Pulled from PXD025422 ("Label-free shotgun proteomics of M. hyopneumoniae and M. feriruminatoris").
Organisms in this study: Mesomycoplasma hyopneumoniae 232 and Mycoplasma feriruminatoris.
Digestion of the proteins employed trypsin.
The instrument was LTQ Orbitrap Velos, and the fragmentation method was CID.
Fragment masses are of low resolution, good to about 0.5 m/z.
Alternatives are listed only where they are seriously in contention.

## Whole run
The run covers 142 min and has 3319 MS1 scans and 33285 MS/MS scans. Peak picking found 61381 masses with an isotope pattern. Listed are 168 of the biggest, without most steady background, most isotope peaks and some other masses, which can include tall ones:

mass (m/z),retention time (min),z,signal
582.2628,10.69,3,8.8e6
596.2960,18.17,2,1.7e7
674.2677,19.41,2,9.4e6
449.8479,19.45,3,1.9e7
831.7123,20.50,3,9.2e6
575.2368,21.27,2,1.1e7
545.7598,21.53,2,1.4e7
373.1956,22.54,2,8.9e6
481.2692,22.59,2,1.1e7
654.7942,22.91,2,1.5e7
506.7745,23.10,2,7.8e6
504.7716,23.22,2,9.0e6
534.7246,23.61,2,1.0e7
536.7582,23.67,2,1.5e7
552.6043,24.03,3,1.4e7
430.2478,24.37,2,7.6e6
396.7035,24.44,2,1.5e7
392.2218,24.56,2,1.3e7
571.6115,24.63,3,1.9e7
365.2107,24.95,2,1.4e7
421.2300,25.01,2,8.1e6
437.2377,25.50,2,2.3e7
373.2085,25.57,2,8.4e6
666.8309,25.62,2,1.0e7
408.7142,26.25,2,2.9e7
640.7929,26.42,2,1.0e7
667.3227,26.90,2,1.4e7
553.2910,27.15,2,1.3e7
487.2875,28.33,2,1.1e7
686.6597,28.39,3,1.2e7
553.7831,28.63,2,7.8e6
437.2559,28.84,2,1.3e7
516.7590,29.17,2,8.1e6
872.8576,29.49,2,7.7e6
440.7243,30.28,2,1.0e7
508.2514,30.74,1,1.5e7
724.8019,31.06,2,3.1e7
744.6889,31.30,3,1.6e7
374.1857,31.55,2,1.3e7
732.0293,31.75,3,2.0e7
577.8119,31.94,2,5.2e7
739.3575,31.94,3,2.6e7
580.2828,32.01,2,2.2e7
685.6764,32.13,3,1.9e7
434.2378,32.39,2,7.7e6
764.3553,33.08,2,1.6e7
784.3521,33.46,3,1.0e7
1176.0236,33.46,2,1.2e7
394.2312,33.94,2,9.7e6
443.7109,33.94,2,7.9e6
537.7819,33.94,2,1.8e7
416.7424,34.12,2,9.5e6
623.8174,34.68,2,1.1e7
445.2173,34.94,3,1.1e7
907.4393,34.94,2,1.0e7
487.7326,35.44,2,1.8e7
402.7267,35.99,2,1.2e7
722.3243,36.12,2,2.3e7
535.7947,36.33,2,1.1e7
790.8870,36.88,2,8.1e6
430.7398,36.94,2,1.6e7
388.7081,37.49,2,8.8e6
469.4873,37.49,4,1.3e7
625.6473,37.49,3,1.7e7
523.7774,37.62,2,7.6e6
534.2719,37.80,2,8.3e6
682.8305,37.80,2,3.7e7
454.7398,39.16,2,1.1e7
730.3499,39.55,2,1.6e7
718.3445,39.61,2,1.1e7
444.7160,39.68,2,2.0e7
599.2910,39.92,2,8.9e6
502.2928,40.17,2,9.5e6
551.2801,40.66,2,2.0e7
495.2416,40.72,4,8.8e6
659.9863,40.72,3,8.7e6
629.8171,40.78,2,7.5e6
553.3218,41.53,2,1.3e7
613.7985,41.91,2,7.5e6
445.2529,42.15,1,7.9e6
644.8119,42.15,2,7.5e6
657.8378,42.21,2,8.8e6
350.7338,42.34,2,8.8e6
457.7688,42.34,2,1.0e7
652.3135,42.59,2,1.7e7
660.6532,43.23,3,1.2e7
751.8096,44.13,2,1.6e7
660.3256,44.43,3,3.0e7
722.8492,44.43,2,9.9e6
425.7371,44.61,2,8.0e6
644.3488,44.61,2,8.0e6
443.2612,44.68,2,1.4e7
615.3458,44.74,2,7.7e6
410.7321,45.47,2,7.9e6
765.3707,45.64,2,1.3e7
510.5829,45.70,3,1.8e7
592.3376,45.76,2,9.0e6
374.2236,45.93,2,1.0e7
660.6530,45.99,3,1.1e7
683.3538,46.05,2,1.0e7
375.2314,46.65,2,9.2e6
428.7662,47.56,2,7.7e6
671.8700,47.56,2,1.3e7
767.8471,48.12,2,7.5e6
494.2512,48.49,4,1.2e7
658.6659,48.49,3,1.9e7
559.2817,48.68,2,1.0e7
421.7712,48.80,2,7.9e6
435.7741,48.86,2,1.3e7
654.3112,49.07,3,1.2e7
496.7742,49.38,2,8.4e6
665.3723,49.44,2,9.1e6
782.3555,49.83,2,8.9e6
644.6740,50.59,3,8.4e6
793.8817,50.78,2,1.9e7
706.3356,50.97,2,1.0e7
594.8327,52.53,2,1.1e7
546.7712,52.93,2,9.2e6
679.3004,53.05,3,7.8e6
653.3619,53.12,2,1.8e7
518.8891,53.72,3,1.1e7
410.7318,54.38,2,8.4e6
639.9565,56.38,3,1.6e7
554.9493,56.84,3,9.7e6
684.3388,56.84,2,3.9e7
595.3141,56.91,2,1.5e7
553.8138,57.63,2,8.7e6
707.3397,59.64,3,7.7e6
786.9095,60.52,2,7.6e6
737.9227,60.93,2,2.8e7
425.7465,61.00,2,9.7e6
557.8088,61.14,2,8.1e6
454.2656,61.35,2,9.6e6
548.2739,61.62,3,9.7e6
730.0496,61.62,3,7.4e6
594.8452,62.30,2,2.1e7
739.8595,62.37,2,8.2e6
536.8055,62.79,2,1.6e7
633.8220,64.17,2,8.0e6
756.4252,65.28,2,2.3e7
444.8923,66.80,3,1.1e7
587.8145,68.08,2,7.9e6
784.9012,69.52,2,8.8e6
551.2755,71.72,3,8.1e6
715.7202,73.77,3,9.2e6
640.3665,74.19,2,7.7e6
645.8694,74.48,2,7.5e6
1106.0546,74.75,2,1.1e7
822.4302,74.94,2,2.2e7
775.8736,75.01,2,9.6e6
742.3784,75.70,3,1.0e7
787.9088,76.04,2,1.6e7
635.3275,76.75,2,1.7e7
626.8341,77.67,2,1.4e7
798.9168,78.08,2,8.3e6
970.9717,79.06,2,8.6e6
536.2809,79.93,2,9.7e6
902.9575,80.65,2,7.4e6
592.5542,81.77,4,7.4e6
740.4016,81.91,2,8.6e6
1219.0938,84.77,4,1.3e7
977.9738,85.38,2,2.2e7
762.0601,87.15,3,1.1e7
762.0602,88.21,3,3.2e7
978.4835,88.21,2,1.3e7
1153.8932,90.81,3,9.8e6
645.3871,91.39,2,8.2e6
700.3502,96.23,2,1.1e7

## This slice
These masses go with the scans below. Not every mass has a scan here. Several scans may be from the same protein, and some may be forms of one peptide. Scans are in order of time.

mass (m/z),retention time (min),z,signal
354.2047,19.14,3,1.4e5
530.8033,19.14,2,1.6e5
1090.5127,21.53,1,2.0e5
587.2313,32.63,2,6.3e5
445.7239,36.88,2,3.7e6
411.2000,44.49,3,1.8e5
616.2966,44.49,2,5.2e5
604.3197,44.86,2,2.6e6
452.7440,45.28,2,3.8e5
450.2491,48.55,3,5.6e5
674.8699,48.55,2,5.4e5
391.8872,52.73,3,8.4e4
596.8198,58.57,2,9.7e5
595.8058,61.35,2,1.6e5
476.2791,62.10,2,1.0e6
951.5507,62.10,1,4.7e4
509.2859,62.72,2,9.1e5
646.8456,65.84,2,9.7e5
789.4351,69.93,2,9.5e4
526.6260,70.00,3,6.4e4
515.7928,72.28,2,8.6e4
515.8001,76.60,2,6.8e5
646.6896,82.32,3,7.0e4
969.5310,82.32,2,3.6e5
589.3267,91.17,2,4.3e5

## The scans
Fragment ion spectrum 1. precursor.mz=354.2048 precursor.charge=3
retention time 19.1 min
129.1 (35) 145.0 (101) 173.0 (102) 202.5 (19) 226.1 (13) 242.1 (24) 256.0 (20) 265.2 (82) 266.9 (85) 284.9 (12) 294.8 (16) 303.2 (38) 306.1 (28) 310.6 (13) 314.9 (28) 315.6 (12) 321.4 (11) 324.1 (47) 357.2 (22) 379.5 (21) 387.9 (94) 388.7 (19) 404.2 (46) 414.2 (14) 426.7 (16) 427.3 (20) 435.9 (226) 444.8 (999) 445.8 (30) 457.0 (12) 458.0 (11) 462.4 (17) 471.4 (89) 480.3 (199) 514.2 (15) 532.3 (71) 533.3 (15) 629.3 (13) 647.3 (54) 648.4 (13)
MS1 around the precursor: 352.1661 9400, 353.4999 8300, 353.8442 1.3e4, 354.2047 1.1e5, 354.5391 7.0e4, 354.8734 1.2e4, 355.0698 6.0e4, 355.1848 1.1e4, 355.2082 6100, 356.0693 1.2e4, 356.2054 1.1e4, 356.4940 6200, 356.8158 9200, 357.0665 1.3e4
Annotated peaks: {"y3 +GVK": 303.2, "y4 +T": 404.2, "y6 +GA": 532.3, "y6^2": 266.9, "y7 +N(deam)": 647.3, "y7^2": 324.1, "y8^2 +K": 387.9, "y9^2 +L": 444.8, "y10^2 +A": 480.3, "b2 +TA": 173.0, "b5^2 +LKN(deam)": 265.2, "y1-H2O": 129.1, "y9-H2O^2": 435.9, "y10-H2O^2": 471.4, "a2": 145.0, "y6 13C": 533.3, "y7 13C": 648.4}
Matches:
1. TALKN(deam)GATGVK 98%
Source protein: Small ribosomal subunit protein uS3 (rpsC, Q601K8, Mesomycoplasma hyopneumoniae)

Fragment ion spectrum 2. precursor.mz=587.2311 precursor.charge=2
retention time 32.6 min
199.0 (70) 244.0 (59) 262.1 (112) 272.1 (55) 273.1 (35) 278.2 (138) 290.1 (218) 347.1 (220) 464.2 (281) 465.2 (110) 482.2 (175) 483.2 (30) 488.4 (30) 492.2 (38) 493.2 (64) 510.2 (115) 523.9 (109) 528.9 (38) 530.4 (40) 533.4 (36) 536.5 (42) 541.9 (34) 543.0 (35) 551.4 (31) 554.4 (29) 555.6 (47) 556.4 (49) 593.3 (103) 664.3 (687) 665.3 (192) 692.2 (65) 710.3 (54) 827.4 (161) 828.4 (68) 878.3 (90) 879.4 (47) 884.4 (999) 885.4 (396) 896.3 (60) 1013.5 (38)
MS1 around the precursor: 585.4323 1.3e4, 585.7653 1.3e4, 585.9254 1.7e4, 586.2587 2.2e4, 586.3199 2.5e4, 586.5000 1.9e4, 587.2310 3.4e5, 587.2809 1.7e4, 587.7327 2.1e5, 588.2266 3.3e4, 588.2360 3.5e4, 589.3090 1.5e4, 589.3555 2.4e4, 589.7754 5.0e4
Annotated peaks: {"y2 +MK": 278.2, "y4 +GE": 464.2, "y5 +E": 593.3, "y6 +A": 664.3, "y7 +Y": 827.4, "y8 +G": 884.4, "y9 +E": 1013.5, "b2 +C(cam)E": 290.1, "b3 +G": 347.1, "b4 +Y": 510.2, "b6 +AE": 710.3, "b8 +GE": 896.3, "b2-H2O": 272.1, "b4-H2O": 492.2, "b4-NH3": 493.2, "b6-H2O": 692.2, "b8-H2O": 878.3, "a2": 262.1, "a4": 482.2, "y4 13C": 465.2, "y6 13C": 665.3, "y7 13C": 828.4, "b8-H2O 13C": 879.4, "y8 13C": 885.4}
Matches:
1. C(cam)EGYAEGEMK 99%
Source protein: Small ribosomal subunit protein uS3 (rpsC, Q601K8, Mesomycoplasma hyopneumoniae)

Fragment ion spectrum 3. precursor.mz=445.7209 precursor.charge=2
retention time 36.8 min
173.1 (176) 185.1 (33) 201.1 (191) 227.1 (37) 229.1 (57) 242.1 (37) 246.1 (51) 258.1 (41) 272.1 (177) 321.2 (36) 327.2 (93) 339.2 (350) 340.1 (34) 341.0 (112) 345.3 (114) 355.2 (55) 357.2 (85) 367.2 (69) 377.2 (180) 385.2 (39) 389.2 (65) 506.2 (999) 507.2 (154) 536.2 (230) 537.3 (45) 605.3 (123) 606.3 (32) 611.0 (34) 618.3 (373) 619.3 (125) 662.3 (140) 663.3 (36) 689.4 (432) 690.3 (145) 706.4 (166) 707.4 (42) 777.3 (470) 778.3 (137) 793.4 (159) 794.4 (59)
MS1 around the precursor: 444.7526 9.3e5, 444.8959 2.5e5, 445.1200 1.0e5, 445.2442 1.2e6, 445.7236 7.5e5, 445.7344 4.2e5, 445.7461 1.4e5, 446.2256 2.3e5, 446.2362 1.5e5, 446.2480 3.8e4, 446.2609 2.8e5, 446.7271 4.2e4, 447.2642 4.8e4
Annotated peaks: {"y2 +AR": 246.1, "y3 +M": 377.2, "y4 +E": 506.2, "y5 +V": 605.3, "y6 +G": 662.3, "y7 +N(deam)": 777.3, "y7^2": 389.2, "b4": 385.2, "b4-H2O": 367.2, "a2": 201.1, "a3": 258.1, "a4": 357.2, "y4 13C": 507.2, "y5 13C": 606.3, "y6 13C": 663.3, "y7 13C": 778.3}
Matches:
1. LN(deam)GVEMAR 99%
Source protein: Small ribosomal subunit protein uS3 (rpsC, Q601K8, Mesomycoplasma hyopneumoniae)

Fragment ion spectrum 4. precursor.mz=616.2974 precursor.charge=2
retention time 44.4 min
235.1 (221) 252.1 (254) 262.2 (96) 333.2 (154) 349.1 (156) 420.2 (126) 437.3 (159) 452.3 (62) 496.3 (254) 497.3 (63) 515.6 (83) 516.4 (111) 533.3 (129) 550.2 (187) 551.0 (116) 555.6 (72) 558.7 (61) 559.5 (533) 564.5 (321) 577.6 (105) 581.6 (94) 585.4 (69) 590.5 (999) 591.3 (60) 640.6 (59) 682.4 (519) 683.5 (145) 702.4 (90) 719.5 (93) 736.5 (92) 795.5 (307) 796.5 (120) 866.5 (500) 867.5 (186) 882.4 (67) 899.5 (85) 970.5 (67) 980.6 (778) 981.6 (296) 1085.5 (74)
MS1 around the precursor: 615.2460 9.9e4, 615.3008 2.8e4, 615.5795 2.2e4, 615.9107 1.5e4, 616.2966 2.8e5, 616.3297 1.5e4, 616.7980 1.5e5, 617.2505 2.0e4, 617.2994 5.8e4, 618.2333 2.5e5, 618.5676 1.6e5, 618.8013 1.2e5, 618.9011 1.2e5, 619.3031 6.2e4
Annotated peaks: {"y2 +DK": 262.2, "y3 +A": 333.2, "y4 +Y": 496.3, "y5 +W": 682.4, "y6 +I": 795.5, "y7 +A": 866.5, "y8 +N": 980.6, "y9^2 +H": 559.5, "b2 +NH": 252.1, "b4 +NA": 437.3, "b6 +IW": 736.5, "b7 +Y": 899.5, "b8 +A": 970.5, "b9 +D": 1085.5, "b2-NH3": 235.1, "b3-NH3": 349.1, "b4-NH3": 420.2, "b5-NH3": 533.3, "b6-NH3": 719.5, "b7-NH3": 882.4, "y4 13C": 497.3, "y5 13C": 683.5, "y6 13C": 796.5, "y7 13C": 867.5, "y8 13C": 981.6}
Matches:
1. NHNAIWYADK 99%
Source protein: Small ribosomal subunit protein uS3 (rpsC, Q601K8, Mesomycoplasma hyopneumoniae)

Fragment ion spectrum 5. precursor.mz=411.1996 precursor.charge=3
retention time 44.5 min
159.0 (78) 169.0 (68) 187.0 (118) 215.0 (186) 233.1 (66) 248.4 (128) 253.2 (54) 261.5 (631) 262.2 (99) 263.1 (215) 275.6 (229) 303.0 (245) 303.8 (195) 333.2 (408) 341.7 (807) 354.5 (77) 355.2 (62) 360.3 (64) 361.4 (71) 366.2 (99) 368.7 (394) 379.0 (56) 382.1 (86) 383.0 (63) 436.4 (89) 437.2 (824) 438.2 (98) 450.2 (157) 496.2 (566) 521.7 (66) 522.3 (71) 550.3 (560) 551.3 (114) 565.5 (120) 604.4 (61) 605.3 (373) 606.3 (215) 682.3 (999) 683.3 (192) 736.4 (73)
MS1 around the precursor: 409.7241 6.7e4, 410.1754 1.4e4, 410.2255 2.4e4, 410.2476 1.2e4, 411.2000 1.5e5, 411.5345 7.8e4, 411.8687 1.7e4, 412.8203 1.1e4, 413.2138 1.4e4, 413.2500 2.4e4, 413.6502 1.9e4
The same neutral mass as scan 4, in a different charge state and at about the same time. Shared peaks include scan 4's b4, b6, y2, y3, y4 and y5.
Annotated peaks: {"y2 +DK": 262.2, "y3 +A": 333.2, "y4 +Y": 496.2, "y5 +W": 682.3, "y5^2": 341.7, "b3 +NHN": 366.2, "b4 +A": 437.2, "b5 +I": 550.3, "b5^2": 275.6, "b6 +W": 736.4, "b6^2": 368.7, "b7^2 +Y": 450.2, "imm. W": 159.0, "b4 13C": 438.2, "b5 13C": 551.3, "y5 13C": 683.3}
Matches:
1. NHNAIWYADK 99%
Source protein: Small ribosomal subunit protein uS3 (rpsC, Q601K8, Mesomycoplasma hyopneumoniae)

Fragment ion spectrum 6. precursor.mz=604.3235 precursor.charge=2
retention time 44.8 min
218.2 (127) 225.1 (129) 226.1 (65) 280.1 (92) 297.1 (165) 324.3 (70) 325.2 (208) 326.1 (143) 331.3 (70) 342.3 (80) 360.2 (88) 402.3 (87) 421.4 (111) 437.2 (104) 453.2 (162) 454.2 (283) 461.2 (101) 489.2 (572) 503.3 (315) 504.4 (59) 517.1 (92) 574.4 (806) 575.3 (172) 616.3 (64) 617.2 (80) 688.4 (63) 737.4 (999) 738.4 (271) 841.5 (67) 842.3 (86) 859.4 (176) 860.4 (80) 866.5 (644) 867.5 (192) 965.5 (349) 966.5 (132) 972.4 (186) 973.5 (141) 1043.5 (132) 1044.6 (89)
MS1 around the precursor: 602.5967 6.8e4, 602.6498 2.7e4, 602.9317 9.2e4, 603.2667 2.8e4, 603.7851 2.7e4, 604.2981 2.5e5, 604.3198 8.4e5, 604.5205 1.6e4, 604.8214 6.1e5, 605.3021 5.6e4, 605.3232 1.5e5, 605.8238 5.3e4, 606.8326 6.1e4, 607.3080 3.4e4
Annotated peaks: {"y2 +AK": 218.2, "y3 +I": 331.3, "y4 +A": 402.3, "y5 +T": 503.3, "y6 +A": 574.4, "y7 +Y": 737.4, "y8 +E": 866.5, "y9 +V": 965.5, "b3 +QNV": 342.3, "y7-H2O^2": 360.2, "b2-H2O": 225.1, "b3-H2O": 324.3, "b3-NH3": 325.2, "b4-H2O": 453.2, "b4-NH3": 454.2, "b5-H2O": 616.3, "b5-NH3": 617.2, "b6-NH3": 688.4, "b8-H2O": 859.4, "b9-H2O": 972.4, "b10-H2O": 1043.5, "y5 13C": 504.4, "y6 13C": 575.3, "y7 13C": 738.4, "y8 13C": 867.5, "y9 13C": 966.5, "b9-H2O 13C": 973.5}
Matches:
1. QNVEYATAIAK 90%
Source protein: Small ribosomal subunit protein uS3 (rpsC, Q601K8, Mesomycoplasma hyopneumoniae)

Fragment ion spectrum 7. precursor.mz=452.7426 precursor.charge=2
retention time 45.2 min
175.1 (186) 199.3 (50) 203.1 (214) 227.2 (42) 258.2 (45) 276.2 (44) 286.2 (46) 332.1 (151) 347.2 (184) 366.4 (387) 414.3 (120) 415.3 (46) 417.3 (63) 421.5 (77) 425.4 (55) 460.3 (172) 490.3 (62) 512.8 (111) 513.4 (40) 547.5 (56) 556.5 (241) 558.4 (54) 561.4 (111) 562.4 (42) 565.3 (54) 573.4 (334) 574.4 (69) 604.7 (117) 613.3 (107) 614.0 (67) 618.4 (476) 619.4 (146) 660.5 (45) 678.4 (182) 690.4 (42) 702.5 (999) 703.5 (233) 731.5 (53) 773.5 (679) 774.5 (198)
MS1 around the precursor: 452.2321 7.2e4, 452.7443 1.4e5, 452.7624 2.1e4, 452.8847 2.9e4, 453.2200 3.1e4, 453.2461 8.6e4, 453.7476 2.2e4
Annotated peaks: {"y2 +EK": 276.2, "y3 +A": 347.2, "y4 +I": 460.3, "y5 +L": 573.4, "y6 +E": 702.5, "y7 +A": 773.5, "b2 +MA": 203.1, "b3 +E": 332.1, "b5 +LI": 558.4, "y2-H2O": 258.2, "y5-NH3": 556.5, "a2": 175.1, "a4": 417.3, "y5 13C": 574.4, "y6 13C": 703.5, "y7 13C": 774.5}
Matches:
1. MAELIAEK 99%
Source protein: Small ribosomal subunit protein uS3 (rpsC, Q601K8, Mesomycoplasma hyopneumoniae)

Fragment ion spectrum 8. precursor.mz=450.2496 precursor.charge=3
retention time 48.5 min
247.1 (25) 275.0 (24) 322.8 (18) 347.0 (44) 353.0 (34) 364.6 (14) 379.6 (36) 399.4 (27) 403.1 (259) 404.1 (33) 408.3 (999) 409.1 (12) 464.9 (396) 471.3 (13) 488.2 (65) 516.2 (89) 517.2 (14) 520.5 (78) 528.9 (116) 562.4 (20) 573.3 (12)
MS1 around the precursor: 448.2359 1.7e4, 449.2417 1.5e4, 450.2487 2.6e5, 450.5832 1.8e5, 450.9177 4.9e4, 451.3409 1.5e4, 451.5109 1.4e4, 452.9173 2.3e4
Annotated peaks: {"y6^2": 379.6, "y7^2 +G": 408.3, "y8^2 +I": 464.9, "y9^2 +Q": 528.9, "b3-H2O": 403.1, "b4-H2O": 516.2, "b4-H2O 13C": 517.2}
Matches:
1. EYQIGNTVIRR 98%
Source protein: Small ribosomal subunit protein uS3 (rpsC, Q601K8, Mesomycoplasma hyopneumoniae)

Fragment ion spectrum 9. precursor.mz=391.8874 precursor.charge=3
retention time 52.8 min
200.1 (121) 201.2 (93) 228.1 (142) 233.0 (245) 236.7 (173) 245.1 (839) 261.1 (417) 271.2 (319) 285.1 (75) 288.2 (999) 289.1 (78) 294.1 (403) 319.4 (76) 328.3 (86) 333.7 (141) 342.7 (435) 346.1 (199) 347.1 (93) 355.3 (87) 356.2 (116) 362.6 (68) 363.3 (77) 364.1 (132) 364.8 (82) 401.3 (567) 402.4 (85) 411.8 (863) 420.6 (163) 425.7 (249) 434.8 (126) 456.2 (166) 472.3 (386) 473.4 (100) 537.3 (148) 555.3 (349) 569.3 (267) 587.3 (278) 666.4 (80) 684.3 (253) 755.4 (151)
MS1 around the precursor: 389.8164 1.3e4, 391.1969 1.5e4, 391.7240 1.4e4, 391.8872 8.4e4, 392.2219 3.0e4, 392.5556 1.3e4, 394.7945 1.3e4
Annotated peaks: {"y2 +IR": 288.2, "y3 +I": 401.3, "y4 +A": 472.3, "y4^2": 236.7, "y2-NH3": 271.2, "b4-H2O": 456.2, "b6-H2O": 684.3, "b7-H2O": 755.4, "b8-H2O^2": 434.8, "b5^2 or y5^2": 294.1, "b5-H2O or y5-H2O": 569.3, "y5 or b5": 587.3, "y3 13C": 402.4, "y4 13C": 473.4}
Matches:
1. EKTDIDAIIR 90%
Source protein: Small ribosomal subunit protein uS3 (rpsC, Q601K8, Mesomycoplasma hyopneumoniae)

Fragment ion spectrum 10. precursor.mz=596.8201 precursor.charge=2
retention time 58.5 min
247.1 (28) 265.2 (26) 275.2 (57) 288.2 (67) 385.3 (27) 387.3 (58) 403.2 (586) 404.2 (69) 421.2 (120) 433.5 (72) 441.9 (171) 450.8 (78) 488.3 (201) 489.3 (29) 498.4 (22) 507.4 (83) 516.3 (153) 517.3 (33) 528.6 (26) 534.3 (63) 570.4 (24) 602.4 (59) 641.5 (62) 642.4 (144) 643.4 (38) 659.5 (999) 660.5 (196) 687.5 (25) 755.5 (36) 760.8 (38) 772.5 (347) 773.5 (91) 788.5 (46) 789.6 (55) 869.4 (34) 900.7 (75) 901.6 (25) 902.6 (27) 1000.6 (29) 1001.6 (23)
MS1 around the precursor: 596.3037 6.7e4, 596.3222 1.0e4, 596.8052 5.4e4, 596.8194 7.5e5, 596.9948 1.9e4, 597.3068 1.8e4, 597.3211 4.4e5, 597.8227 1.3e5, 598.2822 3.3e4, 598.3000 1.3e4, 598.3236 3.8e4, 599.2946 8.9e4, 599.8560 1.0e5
Annotated peaks: {"y2 +IR": 288.2, "y3 +V": 387.3, "y4 +T": 488.3, "y5 +N": 602.4, "y6 +G": 659.5, "y7 +I": 772.5, "y8 +Q": 900.7, "y8^2": 450.8, "b3 +EYQ": 421.2, "b4 +I": 534.3, "y6-H2O": 641.5, "y6-NH3": 642.4, "y7-NH3": 755.5, "y8-H2O^2": 441.9, "b2-H2O": 275.2, "b3-H2O": 403.2, "b4-H2O": 516.3, "b6-H2O": 687.5, "b7-H2O": 788.5, "b9-H2O": 1000.6, "a2": 265.2, "y4 13C": 489.3, "y6-NH3 13C": 643.4, "y6 13C": 660.5, "y7 13C": 773.5, "y8 13C": 901.6}
Matches:
1. EYQIGNTVIR 99%
Source protein: Small ribosomal subunit protein uS3 (rpsC, Q601K8, Mesomycoplasma hyopneumoniae)

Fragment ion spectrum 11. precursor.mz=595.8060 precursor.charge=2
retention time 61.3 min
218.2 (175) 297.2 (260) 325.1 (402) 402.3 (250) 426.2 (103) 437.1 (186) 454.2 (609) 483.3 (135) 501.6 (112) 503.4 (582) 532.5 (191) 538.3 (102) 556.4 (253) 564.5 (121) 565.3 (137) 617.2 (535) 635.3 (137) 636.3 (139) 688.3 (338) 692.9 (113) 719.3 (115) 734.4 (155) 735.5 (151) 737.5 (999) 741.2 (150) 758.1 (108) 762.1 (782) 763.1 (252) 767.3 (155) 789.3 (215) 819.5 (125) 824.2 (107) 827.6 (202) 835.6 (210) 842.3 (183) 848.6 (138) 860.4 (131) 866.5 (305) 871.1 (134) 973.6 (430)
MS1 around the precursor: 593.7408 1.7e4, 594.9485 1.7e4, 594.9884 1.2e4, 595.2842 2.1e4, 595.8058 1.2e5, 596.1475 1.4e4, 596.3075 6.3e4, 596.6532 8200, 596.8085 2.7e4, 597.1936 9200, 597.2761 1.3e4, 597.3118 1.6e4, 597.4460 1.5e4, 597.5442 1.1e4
Relative to scan 6, this peptide measures about 17.03 Da lighter. Recurring here: scan 6's y2, y4, y5, y7 and y8. Shifted by that mass: scan 6's b3 to 325.1.
Annotated peaks: {"y2 +AK": 218.2, "y4 +AI": 402.3, "y5 +T": 503.4, "y7 +YA": 737.5, "y8 +E": 866.5, "y9^2 +V": 483.3, "b3 +(pyro)-QNV": 325.1, "b4 +E": 454.2, "b5 +Y": 617.2, "b6 +A": 688.3, "b7 +T": 789.3, "b8 +A": 860.4, "b9 +I": 973.6, "y6-H2O": 556.4, "b4-NH3": 437.1, "b8-H2O": 842.3, "a3": 297.2, "a4": 426.2}
Matches:
1. (pyro)-QNVEYATAIAK 99%
Source protein: Small ribosomal subunit protein uS3 (rpsC, Q601K8, Mesomycoplasma hyopneumoniae)

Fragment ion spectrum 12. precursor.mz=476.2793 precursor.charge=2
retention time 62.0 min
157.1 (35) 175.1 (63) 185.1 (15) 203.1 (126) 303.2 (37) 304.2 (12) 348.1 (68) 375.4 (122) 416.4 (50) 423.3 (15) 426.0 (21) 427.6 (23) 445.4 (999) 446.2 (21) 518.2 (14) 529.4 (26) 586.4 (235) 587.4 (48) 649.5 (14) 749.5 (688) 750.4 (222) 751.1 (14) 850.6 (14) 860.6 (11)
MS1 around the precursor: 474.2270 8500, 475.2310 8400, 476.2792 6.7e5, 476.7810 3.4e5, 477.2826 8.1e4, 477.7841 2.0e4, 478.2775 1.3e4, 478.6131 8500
Annotated peaks: {"y3 +GVK": 303.2, "y4 +L": 416.4, "y5 +I": 529.4, "y6 +G": 586.4, "y7 +Y": 749.5, "y7^2": 375.4, "y8^2 +T": 426.0, "b2 +TT": 203.1, "b4 +YG": 423.3, "b6 +IL": 649.5, "b3-H2O": 348.1, "a2": 175.1, "y6 13C": 587.4, "y7 13C": 750.4}
Matches:
1. TTYGILGVK 99%
Source protein: Small ribosomal subunit protein uS3 (rpsC, Q601K8, Mesomycoplasma hyopneumoniae)

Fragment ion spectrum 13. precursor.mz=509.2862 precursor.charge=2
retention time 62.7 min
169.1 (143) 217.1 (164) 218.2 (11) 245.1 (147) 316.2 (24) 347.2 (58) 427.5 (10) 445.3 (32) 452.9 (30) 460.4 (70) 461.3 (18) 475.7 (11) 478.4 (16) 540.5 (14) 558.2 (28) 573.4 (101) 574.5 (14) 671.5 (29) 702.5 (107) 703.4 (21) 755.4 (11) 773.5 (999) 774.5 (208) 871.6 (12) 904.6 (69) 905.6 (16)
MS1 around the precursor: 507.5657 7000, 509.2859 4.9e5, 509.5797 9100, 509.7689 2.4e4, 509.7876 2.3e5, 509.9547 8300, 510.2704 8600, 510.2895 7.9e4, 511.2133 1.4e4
Relative to scan 7, this peptide measures about 113.09 Da heavier. The peaks in common include that scan's y3, y4, y5, y6 and y7. Shifted by that mass: that scan's b2 to 316.2 (b3 here), b3 to 445.3 (b4 here), b5 to 671.5 (b6 here).
Annotated peaks: {"y3 +AEK": 347.2, "y4 +I": 460.4, "y5 +L": 573.4, "y6 +E": 702.5, "y7 +A": 773.5, "y8 +M": 904.6, "y8^2": 452.9, "b2 +LM": 245.1, "b3 +A": 316.2, "b4 +E": 445.3, "b5 +L": 558.2, "b6 +I": 671.5, "b8 +AE": 871.6, "a2": 217.1, "y4 13C": 461.3, "y5 13C": 574.5, "y6 13C": 703.4, "y7 13C": 774.5, "y8 13C": 905.6}
Matches:
1. LMAELIAEK 99%
Source protein: Small ribosomal subunit protein uS3 (rpsC, Q601K8, Mesomycoplasma hyopneumoniae)

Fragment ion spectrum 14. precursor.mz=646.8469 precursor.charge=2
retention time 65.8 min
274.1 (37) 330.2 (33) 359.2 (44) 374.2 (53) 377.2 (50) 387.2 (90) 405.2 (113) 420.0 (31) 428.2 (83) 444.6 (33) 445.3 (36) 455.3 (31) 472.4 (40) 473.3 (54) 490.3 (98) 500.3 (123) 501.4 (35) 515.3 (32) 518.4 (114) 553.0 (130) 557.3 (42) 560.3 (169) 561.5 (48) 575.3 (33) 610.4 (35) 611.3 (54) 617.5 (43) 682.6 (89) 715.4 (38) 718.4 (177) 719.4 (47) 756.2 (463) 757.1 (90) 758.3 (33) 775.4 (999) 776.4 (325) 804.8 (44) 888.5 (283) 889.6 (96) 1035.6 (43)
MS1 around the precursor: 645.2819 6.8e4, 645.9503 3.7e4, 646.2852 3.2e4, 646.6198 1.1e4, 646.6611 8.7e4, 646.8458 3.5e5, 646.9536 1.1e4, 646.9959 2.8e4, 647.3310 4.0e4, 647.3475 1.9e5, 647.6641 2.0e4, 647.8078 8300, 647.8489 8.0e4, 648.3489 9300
Annotated peaks: {"y3 +NLK": 374.2, "y5 +GE": 560.3, "y7 +AS": 718.4, "y8 +G": 775.4, "y9 +L": 888.5, "y10 +F": 1035.6, "b4": 405.2, "b5 +L": 518.4, "b6 +G": 575.3, "y11-H2O^2": 553.0, "b4-H2O": 387.2, "b5-H2O": 500.3, "b6-H2O": 557.3, "b8-H2O": 715.4, "a4": 377.2, "a5": 490.3, "b5-H2O 13C": 501.4, "y7 13C": 719.4, "y8 13C": 776.4, "y9 13C": 889.6}
Matches:
1. LGSFLGASGENLK 99%
Source protein: Small ribosomal subunit protein uS3 (rpsC, Q601K8, Mesomycoplasma hyopneumoniae)

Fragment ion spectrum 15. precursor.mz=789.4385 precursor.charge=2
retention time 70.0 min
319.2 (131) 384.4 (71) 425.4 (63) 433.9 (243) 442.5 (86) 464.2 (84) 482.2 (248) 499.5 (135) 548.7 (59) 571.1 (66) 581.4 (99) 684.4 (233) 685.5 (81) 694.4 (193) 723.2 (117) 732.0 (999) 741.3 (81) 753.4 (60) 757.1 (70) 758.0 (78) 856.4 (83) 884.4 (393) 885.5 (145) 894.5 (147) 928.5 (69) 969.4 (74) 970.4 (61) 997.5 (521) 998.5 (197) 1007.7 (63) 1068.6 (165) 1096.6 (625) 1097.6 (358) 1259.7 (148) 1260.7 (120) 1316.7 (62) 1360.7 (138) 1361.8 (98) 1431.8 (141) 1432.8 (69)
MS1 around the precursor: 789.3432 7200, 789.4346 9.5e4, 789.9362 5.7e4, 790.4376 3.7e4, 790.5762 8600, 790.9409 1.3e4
Annotated peaks: {"y3 +TAK": 319.2, "y5 +VY": 581.4, "y6 +L": 694.4, "y8 +TV": 894.5, "y9 +I": 1007.7, "y13^2": 732.0, "b5": 571.1, "b6 +I": 684.4, "b8 +TV": 884.4, "b9 +L": 997.5, "b9^2": 499.5, "b10 +V": 1096.6, "b11 +Y": 1259.7, "b12 +T": 1360.7, "b13 +A": 1431.8, "y4-H2O": 464.2, "a10": 1068.6, "b4-H2O or y4": 482.2, "b6 13C": 685.5, "b8 13C": 885.5, "b9 13C": 998.5, "b10 13C": 1097.6, "b11 13C": 1260.7, "b12 13C": 1361.8, "b13 13C": 1432.8}
Matches:
1. DRNNAITVLVYTAK 99%
Source protein: Small ribosomal subunit protein uS3 (rpsC, Q601K8, Mesomycoplasma hyopneumoniae)

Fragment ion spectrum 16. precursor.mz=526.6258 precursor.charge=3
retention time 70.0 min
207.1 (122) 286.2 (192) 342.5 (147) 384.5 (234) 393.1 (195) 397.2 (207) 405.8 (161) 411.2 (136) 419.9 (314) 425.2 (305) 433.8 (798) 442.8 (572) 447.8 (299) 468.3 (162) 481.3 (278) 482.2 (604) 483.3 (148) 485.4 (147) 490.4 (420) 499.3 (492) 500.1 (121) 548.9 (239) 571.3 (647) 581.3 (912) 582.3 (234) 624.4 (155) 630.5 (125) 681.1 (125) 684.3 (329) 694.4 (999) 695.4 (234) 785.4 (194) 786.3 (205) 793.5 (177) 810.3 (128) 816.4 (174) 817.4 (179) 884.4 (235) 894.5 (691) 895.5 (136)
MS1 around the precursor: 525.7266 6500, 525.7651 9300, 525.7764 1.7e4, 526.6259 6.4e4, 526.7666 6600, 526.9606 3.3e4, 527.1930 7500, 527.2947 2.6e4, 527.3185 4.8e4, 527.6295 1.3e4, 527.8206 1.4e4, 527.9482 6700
Same neutral mass as scan 15, in a different charge state and at about the same time. Recurring here: scan 15's b5, b6, b8, b9^2, y5, y6 and y8.
Annotated peaks: {"y4": 482.2, "y5 +V": 581.3, "y6 +L": 694.4, "y7 +V": 793.5, "y7^2": 397.2, "y8 +T": 894.5, "y8^2": 447.8, "b5": 571.3, "b5^2": 286.2, "b6 +I": 684.3, "b7 +T": 785.4, "b7^2": 393.1, "b8 +V": 884.4, "b8^2": 442.8, "b9^2 +L": 499.3, "b10^2 +V": 548.9, "b11^2 +Y": 630.5, "b12^2 +T": 681.1, "b8-H2O^2": 433.8, "b9-H2O^2": 490.4, "y4 13C": 483.3, "y5 13C": 582.3, "y6 13C": 695.4, "y8 13C": 895.5}
Matches:
1. DRNNAITVLVYTAK 99%
Source protein: Small ribosomal subunit protein uS3 (rpsC, Q601K8, Mesomycoplasma hyopneumoniae)

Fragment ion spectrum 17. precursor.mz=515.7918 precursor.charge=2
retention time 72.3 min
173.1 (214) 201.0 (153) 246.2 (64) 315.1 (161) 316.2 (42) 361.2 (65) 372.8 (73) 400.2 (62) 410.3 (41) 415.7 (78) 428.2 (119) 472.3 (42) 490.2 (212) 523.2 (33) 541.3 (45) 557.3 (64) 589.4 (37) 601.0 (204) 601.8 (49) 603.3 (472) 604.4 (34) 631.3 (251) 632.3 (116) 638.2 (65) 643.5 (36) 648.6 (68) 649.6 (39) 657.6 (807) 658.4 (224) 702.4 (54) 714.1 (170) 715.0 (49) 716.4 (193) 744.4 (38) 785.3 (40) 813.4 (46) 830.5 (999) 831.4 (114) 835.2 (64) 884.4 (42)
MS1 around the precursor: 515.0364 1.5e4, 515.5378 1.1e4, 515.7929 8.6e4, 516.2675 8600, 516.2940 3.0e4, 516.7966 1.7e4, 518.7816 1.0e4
Annotated peaks: {"y2 +VK": 246.2, "y3 +D": 361.2, "y4 +E": 490.2, "y5 +L": 603.3, "y6 +L": 716.4, "y7 +N": 830.5, "y7^2": 415.7, "b2 +SI": 201.0, "b3 +N": 315.1, "b4 +L": 428.2, "b5 +L": 541.3, "b7 +ED": 785.3, "b8 +V": 884.4, "y7-NH3": 813.4, "b4-H2O": 410.3, "b5-H2O": 523.2, "a2": 173.1, "a4": 400.2, "y5 13C": 604.4, "y7 13C": 831.4}
Matches:
1. SINLLEDVK 99%
Source protein: Small ribosomal subunit protein uS3 (rpsC, Q601K8, Mesomycoplasma hyopneumoniae)

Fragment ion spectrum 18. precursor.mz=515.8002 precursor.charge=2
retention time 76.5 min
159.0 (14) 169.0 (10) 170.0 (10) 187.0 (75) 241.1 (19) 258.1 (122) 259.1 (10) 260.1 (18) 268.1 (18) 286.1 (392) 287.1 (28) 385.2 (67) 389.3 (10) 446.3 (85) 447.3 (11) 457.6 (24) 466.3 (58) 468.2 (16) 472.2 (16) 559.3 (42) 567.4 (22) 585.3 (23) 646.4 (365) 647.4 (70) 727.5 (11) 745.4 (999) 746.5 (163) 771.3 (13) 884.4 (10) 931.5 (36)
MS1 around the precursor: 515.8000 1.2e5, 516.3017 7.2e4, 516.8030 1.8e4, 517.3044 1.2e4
Annotated peaks: {"y2 +IK": 260.1, "y4 +GE": 446.3, "y5 +L": 559.3, "y6 +S": 646.4, "y7 +V": 745.4, "y8 +W": 931.5, "y8^2": 466.3, "b2 +VW": 286.1, "b3 +V": 385.2, "b4 +S": 472.2, "b5 +L": 585.3, "b8 +GEI": 884.4, "b2-H2O": 268.1, "b5-H2O": 567.4, "a2": 258.1, "y4 13C": 447.3, "y6 13C": 647.4, "y7 13C": 746.5}
Matches:
1. VWVSLGEIK 99%
Source protein: Small ribosomal subunit protein uS3 (rpsC, Q601K8, Mesomycoplasma hyopneumoniae)

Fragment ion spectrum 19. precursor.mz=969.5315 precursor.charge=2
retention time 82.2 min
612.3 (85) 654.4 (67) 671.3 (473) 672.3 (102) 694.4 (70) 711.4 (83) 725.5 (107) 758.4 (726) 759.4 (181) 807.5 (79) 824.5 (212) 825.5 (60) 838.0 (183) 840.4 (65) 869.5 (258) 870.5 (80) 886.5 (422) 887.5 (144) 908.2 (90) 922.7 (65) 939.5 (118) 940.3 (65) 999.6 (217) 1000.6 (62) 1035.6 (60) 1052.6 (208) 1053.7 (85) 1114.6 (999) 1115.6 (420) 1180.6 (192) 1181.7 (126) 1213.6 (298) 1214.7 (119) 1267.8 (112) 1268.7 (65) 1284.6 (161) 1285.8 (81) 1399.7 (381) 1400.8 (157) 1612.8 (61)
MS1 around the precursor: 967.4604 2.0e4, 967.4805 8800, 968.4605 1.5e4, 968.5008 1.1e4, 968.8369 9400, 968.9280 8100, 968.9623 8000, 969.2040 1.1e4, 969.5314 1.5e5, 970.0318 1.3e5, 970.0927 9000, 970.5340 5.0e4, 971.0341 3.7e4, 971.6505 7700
Annotated peaks: {"y6": 671.3, "y7 +S": 758.4, "y8 +Q": 886.5, "y9 +I": 999.6, "y10 +D": 1114.6, "y11 +V": 1213.6, "y12 +A": 1284.6, "y13 +D": 1399.7, "y15 +NV": 1612.8, "b7": 725.5, "b8 +V": 824.5, "b9 +D": 939.5, "b10 +I": 1052.6, "b11 +Q": 1180.6, "b12 +S": 1267.8, "y8-NH3": 869.5, "b8-NH3": 807.5, "b9-NH3": 922.7, "b10-NH3": 1035.6, "y6 13C": 672.3, "y7 13C": 759.4, "b8 13C": 825.5, "y8-NH3 13C": 870.5, "y8 13C": 887.5, "b9 13C": 940.3, "y9 13C": 1000.6, "b10 13C": 1053.7, "y10 13C": 1115.6, "b11 13C": 1181.7, "y11 13C": 1214.7, "b12 13C": 1268.7, "y12 13C": 1285.8, "y13 13C": 1400.8}
Matches:
1. IVINVDAVDIQSPELNAK 99%
Source protein: Small ribosomal subunit protein uS3 (rpsC, Q601K8, Mesomycoplasma hyopneumoniae)

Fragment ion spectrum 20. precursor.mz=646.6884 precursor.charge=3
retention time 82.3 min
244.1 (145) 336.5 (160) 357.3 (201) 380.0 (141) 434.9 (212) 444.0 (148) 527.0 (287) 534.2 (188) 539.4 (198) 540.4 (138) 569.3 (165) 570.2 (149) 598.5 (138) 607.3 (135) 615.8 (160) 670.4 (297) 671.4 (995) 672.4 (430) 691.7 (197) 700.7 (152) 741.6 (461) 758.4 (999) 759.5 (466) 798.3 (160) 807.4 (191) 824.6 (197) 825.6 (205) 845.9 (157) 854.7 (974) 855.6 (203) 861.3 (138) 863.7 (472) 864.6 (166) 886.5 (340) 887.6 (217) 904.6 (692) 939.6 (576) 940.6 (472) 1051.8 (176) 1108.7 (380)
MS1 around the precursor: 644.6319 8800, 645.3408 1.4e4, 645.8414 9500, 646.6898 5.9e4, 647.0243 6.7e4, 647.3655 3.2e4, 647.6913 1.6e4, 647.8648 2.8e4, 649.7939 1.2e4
Same neutral mass as scan 19, in a different charge state and at about the same time. Shared peaks include that scan's b8, b9, y6, y7 and y8.
Annotated peaks: {"y6": 671.4, "y6^2": 336.5, "y7 +S": 758.4, "y7^2": 380.0, "y8 +Q": 886.5, "y8^2": 444.0, "y11^2 +VDI": 607.3, "y13^2 +DA": 700.7, "y16^2 +INV": 863.7, "b5": 539.4, "b8 +DAV": 824.6, "b9 +D": 939.6, "b10^2 +I": 527.0, "b16^2": 861.3, "y11-H2O^2": 598.5, "y6 13C": 672.4, "y7 13C": 759.5, "y8 13C": 887.6}
Matches:
1. IVINVDAVDIQSPELNAK 90%
Source protein: Small ribosomal subunit protein uS3 (rpsC, Q601K8, Mesomycoplasma hyopneumoniae)

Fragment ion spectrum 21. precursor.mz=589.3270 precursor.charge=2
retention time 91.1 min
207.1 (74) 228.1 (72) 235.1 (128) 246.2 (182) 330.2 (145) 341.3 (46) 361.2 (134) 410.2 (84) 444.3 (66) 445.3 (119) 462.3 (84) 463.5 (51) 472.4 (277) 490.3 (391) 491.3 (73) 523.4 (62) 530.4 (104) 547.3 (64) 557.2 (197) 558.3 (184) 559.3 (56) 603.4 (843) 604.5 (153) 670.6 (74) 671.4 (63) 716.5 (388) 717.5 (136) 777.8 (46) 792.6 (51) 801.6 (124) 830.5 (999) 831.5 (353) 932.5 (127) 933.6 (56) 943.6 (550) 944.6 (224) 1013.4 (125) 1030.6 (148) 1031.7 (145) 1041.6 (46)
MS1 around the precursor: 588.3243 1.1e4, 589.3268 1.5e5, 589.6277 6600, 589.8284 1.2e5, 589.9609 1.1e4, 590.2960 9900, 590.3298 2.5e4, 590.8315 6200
Compared with scan 17, this peptide measures about 147.07 Da heavier. The peaks in common include that scan's y2, y3, y4, y5, y6 and y7. Shifted by that mass: that scan's b3 to 462.3 (b4 here), b7 to 932.5 (b8 here).
Annotated peaks: {"y2 +VK": 246.2, "y3 +D": 361.2, "y4 +E": 490.3, "y5 +L": 603.4, "y6 +L": 716.5, "y7 +N": 830.5, "y8 +I": 943.6, "y9 +S": 1030.6, "b2 +FS": 235.1, "b4 +IN": 462.3, "b8": 932.5, "b3-H2O": 330.2, "b4-H2O": 444.3, "b4-NH3": 445.3, "b6-H2O": 670.6, "a2": 207.1, "a5": 547.3, "y8^2 or y4-H2O": 472.4, "y4 13C": 491.3, "y5 13C": 604.5, "y6 13C": 717.5, "y7 13C": 831.5, "b8 13C": 933.6, "y8 13C": 944.6}
Matches:
1. FSINLLEDVK 99%
Source protein: Small ribosomal subunit protein uS3 (rpsC, Q601K8, Mesomycoplasma hyopneumoniae)

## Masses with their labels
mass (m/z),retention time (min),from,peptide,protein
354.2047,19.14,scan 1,TALKN(deam)GATGVK,rpsC
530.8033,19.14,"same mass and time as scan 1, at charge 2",TALKN(deam)GATGVK,rpsC
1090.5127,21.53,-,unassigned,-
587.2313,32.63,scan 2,C(cam)EGYAEGEMK,rpsC
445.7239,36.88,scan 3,LN(deam)GVEMAR,rpsC
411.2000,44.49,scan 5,NHNAIWYADK,rpsC
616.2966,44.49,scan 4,NHNAIWYADK,rpsC
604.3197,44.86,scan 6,QNVEYATAIAK,rpsC
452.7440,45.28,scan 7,MAELIAEK,rpsC
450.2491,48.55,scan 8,EYQIGNTVIRR,rpsC
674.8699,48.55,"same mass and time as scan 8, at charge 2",EYQIGNTVIRR,rpsC
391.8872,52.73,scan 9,EKTDIDAIIR,rpsC
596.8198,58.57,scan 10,EYQIGNTVIR,rpsC
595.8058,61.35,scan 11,(pyro)-QNVEYATAIAK,rpsC
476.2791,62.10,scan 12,TTYGILGVK,rpsC
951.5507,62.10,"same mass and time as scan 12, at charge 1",TTYGILGVK,rpsC
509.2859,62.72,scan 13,LMAELIAEK,rpsC
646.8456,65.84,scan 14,LGSFLGASGENLK,rpsC
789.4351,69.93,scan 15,DRNNAITVLVYTAK,rpsC
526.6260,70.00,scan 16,DRNNAITVLVYTAK,rpsC
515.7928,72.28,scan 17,SINLLEDVK,rpsC
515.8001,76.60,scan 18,VWVSLGEIK,rpsC
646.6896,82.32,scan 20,IVINVDAVDIQSPELNAK,rpsC
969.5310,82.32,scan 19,IVINVDAVDIQSPELNAK,rpsC
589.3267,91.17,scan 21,FSINLLEDVK,rpsC

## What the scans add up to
- Scans 1, 2, 3, 4, 5, 6, 7, 8, 9, 10, 11, 12, 13, 14, 15, 16, 17, 18, 19, 20 and 21: 17 peptides of Small ribosomal subunit protein uS3 (rpsC, Q601K8, Mesomycoplasma hyopneumoniae). These scans cover residues 17-26, 29-38, 49-86, 101-127, 144-154, 161-178 and 184-222 of its 227 residues.